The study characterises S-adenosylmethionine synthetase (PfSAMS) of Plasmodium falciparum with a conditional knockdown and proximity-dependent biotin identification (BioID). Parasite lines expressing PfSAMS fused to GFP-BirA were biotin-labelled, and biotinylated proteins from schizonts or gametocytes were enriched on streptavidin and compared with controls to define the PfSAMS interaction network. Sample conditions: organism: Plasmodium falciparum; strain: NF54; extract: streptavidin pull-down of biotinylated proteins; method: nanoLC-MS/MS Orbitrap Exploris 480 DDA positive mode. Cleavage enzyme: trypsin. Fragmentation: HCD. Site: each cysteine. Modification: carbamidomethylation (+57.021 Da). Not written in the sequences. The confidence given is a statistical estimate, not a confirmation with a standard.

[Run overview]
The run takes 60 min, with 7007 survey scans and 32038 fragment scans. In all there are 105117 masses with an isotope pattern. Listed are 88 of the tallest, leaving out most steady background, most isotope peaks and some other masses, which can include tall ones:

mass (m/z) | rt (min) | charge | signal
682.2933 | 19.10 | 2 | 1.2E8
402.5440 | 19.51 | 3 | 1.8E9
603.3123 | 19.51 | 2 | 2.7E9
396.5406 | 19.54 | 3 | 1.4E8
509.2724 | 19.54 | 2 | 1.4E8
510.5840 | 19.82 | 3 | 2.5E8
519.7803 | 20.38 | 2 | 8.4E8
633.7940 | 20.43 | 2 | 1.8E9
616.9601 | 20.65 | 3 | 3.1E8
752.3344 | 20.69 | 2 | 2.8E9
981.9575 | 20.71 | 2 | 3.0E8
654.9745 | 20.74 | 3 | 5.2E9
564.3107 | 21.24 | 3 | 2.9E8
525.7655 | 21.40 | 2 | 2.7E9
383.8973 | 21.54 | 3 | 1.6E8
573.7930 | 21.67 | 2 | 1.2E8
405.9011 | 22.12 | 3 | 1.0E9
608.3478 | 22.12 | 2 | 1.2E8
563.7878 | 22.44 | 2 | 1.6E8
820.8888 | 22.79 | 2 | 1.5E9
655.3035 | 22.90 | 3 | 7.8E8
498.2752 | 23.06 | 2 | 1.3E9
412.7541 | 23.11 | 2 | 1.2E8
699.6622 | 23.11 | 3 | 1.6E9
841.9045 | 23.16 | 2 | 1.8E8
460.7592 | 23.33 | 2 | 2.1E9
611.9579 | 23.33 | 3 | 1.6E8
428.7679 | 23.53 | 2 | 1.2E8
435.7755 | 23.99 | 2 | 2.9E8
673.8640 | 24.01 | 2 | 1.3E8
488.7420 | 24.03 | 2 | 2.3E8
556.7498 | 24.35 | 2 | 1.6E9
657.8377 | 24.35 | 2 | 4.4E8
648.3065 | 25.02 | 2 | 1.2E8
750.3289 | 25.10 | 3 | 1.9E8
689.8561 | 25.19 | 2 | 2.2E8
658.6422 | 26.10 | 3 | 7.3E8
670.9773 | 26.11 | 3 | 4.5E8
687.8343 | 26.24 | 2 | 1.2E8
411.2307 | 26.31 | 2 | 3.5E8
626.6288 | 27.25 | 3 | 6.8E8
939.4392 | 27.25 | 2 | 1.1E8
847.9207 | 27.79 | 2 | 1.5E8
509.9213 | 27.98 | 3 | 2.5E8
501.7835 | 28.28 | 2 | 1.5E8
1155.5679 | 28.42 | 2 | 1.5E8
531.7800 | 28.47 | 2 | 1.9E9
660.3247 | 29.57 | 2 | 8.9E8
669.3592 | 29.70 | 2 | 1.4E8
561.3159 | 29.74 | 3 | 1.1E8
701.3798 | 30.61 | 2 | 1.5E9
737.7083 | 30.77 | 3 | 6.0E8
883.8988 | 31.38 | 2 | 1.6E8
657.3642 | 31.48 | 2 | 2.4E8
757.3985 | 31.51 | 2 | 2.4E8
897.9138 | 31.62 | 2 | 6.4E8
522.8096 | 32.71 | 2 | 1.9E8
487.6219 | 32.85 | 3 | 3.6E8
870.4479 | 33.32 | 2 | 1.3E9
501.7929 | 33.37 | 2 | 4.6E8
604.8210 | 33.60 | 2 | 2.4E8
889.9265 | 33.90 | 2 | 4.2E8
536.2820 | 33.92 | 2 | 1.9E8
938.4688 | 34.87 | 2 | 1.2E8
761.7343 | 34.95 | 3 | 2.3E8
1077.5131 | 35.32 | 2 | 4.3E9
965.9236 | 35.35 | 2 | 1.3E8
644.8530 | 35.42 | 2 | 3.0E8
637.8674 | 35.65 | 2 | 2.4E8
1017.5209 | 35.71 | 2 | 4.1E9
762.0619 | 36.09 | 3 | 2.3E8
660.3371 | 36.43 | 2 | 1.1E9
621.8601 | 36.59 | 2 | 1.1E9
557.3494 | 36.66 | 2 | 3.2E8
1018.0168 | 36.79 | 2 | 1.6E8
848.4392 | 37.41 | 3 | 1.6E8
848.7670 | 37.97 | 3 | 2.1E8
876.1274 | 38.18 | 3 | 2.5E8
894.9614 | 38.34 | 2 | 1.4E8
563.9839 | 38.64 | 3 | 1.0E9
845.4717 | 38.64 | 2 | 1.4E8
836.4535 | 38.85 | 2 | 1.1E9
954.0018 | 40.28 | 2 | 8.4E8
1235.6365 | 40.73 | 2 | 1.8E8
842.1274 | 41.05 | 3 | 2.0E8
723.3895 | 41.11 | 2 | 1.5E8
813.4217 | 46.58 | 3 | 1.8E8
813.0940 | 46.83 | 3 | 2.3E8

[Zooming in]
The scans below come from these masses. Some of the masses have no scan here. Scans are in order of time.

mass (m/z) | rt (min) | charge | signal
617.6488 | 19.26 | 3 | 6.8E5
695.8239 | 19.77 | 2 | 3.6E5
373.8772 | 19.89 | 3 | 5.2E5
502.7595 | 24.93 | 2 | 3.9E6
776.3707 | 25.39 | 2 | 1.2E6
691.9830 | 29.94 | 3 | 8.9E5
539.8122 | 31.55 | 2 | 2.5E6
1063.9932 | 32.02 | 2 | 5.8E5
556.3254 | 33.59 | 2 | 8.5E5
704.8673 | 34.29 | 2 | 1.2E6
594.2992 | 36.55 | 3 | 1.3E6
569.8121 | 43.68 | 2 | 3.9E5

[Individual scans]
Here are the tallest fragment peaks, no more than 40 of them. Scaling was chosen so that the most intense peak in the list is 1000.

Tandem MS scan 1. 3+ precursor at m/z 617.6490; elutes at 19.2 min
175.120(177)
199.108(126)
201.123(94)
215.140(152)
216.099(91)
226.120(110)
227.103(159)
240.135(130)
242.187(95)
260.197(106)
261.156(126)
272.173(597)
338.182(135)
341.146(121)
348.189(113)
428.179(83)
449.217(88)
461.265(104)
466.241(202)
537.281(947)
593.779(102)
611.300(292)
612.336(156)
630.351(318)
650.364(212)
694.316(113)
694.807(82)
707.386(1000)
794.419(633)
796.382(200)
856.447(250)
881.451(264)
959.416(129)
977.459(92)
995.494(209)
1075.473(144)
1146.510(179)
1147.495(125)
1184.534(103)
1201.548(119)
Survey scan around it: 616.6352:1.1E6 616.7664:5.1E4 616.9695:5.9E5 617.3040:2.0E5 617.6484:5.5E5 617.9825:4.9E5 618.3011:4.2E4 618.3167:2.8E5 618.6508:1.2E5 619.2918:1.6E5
Ion assignments: 175.12 (y1 +R) | 338.18 (y2 +Y) | 466.24 (y3 +Q) | 537.28 (y4 +A) | 650.36 (y5 +L) | 707.39 (y6 +G) | 794.42 (y7 +S) | 881.45 (y8 +S) | 995.49 (y9 +N) | 611.30 (y11^2+ +PE) | 242.19 (b2 +IK) | 630.35 (b6) | 856.45 (b8 +PE) | 449.22 (y3-NH3) | 796.38 (y15-H2O^2+) | 612.34 (b6-H2O) | 199.11 (int TP) | 227.10 (int PE) | 341.15 (int PEN) | 428.18 (int PENS)
Proposed peptide: IKGETTPENSSGLAQYR
Posterior probability: 99%

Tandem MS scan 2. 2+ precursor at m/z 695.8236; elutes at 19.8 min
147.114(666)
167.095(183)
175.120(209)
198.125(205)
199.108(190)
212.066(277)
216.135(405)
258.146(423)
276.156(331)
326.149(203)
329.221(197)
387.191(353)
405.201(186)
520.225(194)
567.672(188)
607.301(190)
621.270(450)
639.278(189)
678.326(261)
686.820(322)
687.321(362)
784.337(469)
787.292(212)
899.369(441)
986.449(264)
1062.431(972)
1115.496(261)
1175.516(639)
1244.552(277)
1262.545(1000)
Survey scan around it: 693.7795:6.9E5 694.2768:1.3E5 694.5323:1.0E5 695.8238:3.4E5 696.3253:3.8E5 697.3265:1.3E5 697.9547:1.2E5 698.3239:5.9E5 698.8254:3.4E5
Ion assignments: 147.11 (y1 +K) | 276.16 (y2 +E) | 405.20 (y3 +E) | 520.23 (y4 +D) | 621.27 (y5 +T) | 784.34 (y6 +Y) | 899.37 (y7 +D) | 1062.43 (y8 +Y) | 1175.52 (y9 +I) | 1262.55 (y10 +S) | 216.14 (b2 +KS) | 329.22 (b3 +I) | 986.45 (b8) | 1115.50 (b9 +E) | 1244.55 (b10 +E) | 258.15 (y2-H2O) | 387.19 (y3-H2O) | 198.13 (b2-H2O) | 199.11 (b2-NH3) | 686.82 (p-H2O^2+) | 687.32 (p-NH3^2+)
Proposed peptide: KSIYDYTDEEK
Posterior probability: 99%

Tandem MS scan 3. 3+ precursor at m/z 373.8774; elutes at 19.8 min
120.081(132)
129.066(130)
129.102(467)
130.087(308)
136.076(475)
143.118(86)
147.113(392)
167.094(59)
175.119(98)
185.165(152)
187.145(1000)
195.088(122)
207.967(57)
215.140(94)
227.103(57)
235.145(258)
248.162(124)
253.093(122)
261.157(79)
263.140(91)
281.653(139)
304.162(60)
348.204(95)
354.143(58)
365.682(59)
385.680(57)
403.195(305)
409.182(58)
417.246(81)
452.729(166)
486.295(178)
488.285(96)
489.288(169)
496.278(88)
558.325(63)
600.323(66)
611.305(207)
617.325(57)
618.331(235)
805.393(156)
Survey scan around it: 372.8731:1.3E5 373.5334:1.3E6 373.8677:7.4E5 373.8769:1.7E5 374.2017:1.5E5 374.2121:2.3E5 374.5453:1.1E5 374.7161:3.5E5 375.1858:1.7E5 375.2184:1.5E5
Ion assignments: 147.11 (y1 +K) | 261.16 (y2 +N) | 558.33 (y5 +PSI) | 348.20 (b3 +PLH) | 281.65 (b5^2+ +VD) | 129.10 (y1-H2O) | 130.09 (y1-NH3)
Proposed peptide: PLHVDPSINK
Posterior probability: 70%

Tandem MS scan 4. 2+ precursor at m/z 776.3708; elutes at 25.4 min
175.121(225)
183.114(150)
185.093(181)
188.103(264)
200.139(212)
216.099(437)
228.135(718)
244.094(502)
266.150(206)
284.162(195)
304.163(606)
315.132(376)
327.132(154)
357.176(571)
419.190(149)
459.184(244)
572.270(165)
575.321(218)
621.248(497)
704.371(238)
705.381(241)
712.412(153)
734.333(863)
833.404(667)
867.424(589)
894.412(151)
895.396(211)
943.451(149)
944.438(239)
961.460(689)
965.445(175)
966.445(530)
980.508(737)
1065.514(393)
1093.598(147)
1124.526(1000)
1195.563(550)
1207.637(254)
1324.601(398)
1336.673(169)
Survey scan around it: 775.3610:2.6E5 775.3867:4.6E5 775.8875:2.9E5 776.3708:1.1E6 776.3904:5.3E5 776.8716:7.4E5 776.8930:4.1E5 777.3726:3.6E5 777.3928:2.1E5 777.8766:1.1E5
Ion assignments: 175.12 (y1 +R) | 304.16 (y2 +E) | 419.19 (y3 +D) | 621.25 (y5 +SD) | 734.33 (y6 +L) | 833.40 (y7 +V) | 961.46 (y8 +Q) | 1124.53 (y9 +Y) | 1195.56 (y10 +A) | 1324.60 (y11 +E) | 228.14 (b2 +IN) | 357.18 (b3 +E) | 943.45 (y8-H2O) | 944.44 (y8-NH3) | 200.14 (a2) | 216.10 (int NE-CO) | 244.09 (int NE) | 315.13 (int NEA)
Proposed peptide: INEAYQVLSDDER
Posterior probability: 99%

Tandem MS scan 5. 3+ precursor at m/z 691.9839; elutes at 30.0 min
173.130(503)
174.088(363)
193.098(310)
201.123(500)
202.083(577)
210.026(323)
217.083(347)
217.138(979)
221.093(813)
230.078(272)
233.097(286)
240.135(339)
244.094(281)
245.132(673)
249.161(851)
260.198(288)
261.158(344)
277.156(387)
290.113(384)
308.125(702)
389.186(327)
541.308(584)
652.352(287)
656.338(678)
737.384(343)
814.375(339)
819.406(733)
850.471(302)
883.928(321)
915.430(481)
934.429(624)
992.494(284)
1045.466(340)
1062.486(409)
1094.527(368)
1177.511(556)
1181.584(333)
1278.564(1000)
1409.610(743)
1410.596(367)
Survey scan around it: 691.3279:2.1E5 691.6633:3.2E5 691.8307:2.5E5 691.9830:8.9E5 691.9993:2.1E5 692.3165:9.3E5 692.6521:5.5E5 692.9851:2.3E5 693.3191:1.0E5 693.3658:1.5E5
Ion assignments: 260.20 (y2 +IK) | 541.31 (y5 +GSH) | 656.34 (y6 +D) | 819.41 (y7 +Y) | 934.43 (y8 +D) | 1062.49 (y9 +Q) | 1177.51 (y10 +D) | 1278.56 (y11 +T) | 1409.61 (y12 +M) | 221.09 (b2 +YG) | 308.13 (b3 +S) | 1045.47 (y9-NH3) | 290.11 (b3-H2O) | 193.10 (a2) | 173.13 (int SL-CO) | 201.12 (int SL) | 217.08 (int TD) | 217.14 (int LM-CO) | 233.10 (int MT) | 244.09 (int DQ) | 245.13 (int LM) | 389.19 (int GSLM)
Proposed peptide: YGSLMIMTDQDYDGSHIK
Posterior probability: 99%

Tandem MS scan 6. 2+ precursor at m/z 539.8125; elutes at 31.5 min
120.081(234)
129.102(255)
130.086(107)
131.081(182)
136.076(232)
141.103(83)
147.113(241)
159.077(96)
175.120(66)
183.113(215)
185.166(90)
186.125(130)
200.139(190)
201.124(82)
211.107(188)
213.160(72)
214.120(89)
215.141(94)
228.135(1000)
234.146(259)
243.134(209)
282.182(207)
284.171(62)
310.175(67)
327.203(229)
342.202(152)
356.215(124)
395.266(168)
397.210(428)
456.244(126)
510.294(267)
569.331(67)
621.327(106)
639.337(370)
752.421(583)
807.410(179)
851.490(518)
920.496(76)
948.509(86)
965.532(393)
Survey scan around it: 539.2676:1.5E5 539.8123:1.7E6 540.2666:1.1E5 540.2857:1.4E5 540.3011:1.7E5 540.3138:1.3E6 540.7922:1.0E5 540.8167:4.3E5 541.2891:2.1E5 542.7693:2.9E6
Ion assignments: 147.11 (y1 +K) | 234.15 (y2 +S) | 397.21 (y3 +Y) | 510.29 (y4 +I) | 639.34 (y5 +E) | 752.42 (y6 +L) | 851.49 (y7 +V) | 965.53 (y8 +N) | 228.14 (b2 +IN) | 327.20 (b3 +V) | 569.33 (b5 +LE) | 129.10 (y1-H2O) | 130.09 (y1-NH3) | 621.33 (y5-H2O) | 948.51 (y8-NH3) | 211.11 (b2-NH3) | 310.18 (b3-NH3) | 200.14 (a2) | 185.17 (int VL-CO) | 186.13 (int NV-CO) | 213.16 (int VL) | 214.12 (int NV) | 215.14 (int LE-CO) | 243.13 (int LE) | 342.20 (int VLE) | 456.24 (int NVLE) | 136.08 (imm(Y))
Proposed peptide: INVLEIYSK
Posterior probability: 99%

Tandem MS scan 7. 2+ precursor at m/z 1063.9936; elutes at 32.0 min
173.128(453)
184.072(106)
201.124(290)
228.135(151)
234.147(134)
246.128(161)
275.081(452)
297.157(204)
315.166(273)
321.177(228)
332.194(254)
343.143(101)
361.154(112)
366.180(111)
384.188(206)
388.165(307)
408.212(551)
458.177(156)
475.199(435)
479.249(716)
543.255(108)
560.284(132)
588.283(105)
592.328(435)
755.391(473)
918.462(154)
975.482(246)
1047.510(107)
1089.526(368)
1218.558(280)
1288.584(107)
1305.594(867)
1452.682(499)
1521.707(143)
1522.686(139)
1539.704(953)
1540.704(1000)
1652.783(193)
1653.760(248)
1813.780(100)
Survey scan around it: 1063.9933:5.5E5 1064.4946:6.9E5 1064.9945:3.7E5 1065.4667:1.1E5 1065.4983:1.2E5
Ion assignments: 234.15 (y2 +SK) | 321.18 (y3 +S) | 408.21 (y4 +S) | 479.25 (y5 +A) | 592.33 (y6 +L) | 755.39 (y7 +Y) | 918.46 (y8 +Y) | 975.48 (y9 +G) | 1089.53 (y10 +N) | 1218.56 (y11 +E) | 1305.59 (y12 +S) | 1452.68 (y13 +F) | 1539.70 (y14 +S) | 1652.78 (y15 +L) | 201.12 (b2 +SL) | 315.17 (b3 +N) | 475.20 (b4 +C) | 588.28 (b5 +L) | 1288.58 (y12-NH3) | 1521.71 (y14-H2O) | 1522.69 (y14-NH3) | 297.16 (b3-H2O) | 458.18 (b4-NH3) | 173.13 (a2) | 560.28 (a5) | 228.14 (int LN) | 275.08 (int NC) | 343.14 (int CLS-H2O) | 361.15 (int CLS) | 388.17 (int LNC) | 1540.70 (y14 isotope)
Proposed peptide: SLNCLSFSENGYYLASSSK
Posterior probability: 99%

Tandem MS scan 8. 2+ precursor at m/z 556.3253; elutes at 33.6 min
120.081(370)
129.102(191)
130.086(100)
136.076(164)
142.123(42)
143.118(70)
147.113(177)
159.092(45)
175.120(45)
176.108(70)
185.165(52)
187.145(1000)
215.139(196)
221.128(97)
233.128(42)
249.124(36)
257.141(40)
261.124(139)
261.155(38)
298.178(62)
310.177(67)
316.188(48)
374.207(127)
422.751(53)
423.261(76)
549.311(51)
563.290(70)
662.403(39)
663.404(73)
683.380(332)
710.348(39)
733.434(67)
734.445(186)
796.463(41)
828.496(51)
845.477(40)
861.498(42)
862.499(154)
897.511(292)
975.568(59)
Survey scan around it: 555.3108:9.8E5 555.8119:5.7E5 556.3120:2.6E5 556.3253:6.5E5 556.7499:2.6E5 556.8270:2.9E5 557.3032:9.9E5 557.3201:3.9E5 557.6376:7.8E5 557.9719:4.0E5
Ion assignments: 147.11 (y1 +K) | 310.18 (y2 +Y) | 423.26 (y3 +I) | 683.38 (y5 +PY) | 796.46 (y6 +L) | 897.51 (y7 +T) | 215.14 (b2 +TI) | 316.19 (b3 +T) | 129.10 (y1-H2O) | 130.09 (y1-NH3) | 298.18 (b3-H2O) | 187.15 (a2) | 233.13 (int PY-CO) | 261.12 (int PY) | 374.21 (int LPY) | 136.08 (imm(Y))
Proposed peptide: TITLPYIYK
Posterior probability: 99%

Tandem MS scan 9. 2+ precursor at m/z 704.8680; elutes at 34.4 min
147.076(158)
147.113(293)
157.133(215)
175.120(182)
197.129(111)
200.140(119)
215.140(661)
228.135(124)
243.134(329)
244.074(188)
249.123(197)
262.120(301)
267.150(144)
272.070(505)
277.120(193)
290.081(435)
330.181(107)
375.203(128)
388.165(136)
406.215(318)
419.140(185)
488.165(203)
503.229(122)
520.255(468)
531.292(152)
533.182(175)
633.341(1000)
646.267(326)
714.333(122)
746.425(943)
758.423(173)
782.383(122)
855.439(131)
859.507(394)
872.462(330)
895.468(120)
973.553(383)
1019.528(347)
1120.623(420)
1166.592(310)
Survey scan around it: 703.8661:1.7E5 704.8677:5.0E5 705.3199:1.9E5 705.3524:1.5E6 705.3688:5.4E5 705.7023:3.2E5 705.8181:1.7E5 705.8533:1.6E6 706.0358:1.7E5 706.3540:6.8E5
Ion assignments: 175.12 (y1 +R) | 531.29 (y4 +NEL) | 758.42 (y6 +NI) | 872.46 (y7 +N) | 1019.53 (y8 +F) | 1166.59 (y9 +F) | 243.13 (b2 +EI) | 855.44 (y7-NH3) | 215.14 (a2)
Proposed peptide: EIFFNNINELR
Posterior probability: 99%
Probable second peptide in the scan: ECFNLILNCVK, charge 2, m/z 705.35; its peaks: 147.11 (y1) | 290.08 (b2) | 406.22 (y3) | 520.26 (y4) | 633.34 (y5) | 746.43 (y6) | 859.51 (y7) | 973.55 (y8) | 1120.62 (y9)

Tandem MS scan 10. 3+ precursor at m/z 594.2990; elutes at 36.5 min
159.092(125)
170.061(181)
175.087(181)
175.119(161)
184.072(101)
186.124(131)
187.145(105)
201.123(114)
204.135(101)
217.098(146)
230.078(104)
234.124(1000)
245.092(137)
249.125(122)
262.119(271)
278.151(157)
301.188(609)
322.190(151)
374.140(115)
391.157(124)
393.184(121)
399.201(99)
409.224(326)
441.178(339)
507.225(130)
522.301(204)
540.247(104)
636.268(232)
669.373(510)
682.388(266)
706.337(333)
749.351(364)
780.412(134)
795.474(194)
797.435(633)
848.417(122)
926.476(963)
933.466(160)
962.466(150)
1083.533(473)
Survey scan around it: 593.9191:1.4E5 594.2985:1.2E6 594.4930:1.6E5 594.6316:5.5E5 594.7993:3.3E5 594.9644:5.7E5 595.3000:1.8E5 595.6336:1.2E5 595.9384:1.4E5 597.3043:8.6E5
Ion assignments: 278.15 (y2 +MK) | 393.18 (y3 +D) | 507.23 (y4 +N) | 636.27 (y5 +E) | 749.35 (y6 +L) | 848.42 (y7 +V) | 962.47 (y8 +N) | 706.34 (b6) | 933.47 (b8 +IN)
Proposed peptide: KFDESVINVLENDMK
Posterior probability: 99%

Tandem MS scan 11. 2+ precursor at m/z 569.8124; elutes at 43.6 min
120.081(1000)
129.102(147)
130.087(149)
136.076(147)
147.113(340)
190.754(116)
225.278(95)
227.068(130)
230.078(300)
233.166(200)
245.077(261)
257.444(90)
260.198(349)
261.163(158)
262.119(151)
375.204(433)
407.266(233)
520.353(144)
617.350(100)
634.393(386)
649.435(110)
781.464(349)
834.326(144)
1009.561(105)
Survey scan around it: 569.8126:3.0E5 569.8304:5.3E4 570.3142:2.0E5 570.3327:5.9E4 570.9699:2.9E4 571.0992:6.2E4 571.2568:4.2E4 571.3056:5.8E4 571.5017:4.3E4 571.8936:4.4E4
Ion assignments: 147.11 (y1 +K) | 260.20 (y2 +L) | 407.27 (y3 +F) | 520.35 (y4 +L) | 634.39 (y5 +N) | 781.46 (y6 +F) | 245.08 (b2 +ED) | 129.10 (y1-H2O) | 130.09 (y1-NH3) | 227.07 (b2-H2O) | 262.12 (int FN) | 375.20 (int LFN) | 120.08 (imm(F))
Proposed peptide: EDLFNLFLK
Posterior probability: 99%

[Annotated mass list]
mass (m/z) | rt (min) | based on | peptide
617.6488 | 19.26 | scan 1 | IKGETTPENSSGLAQYR
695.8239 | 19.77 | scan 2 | KSIYDYTDEEK
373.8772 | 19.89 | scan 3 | PLHVDPSINK (uncertain)
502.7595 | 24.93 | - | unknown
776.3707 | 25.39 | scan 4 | INEAYQVLSDDER
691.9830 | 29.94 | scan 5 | YGSLMIMTDQDYDGSHIK
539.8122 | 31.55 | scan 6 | INVLEIYSK
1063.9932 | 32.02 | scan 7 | SLNCLSFSENGYYLASSSK
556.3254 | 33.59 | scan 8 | TITLPYIYK
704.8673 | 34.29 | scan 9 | EIFFNNINELR
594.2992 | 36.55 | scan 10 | KFDESVINVLENDMK
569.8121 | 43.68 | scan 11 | EDLFNLFLK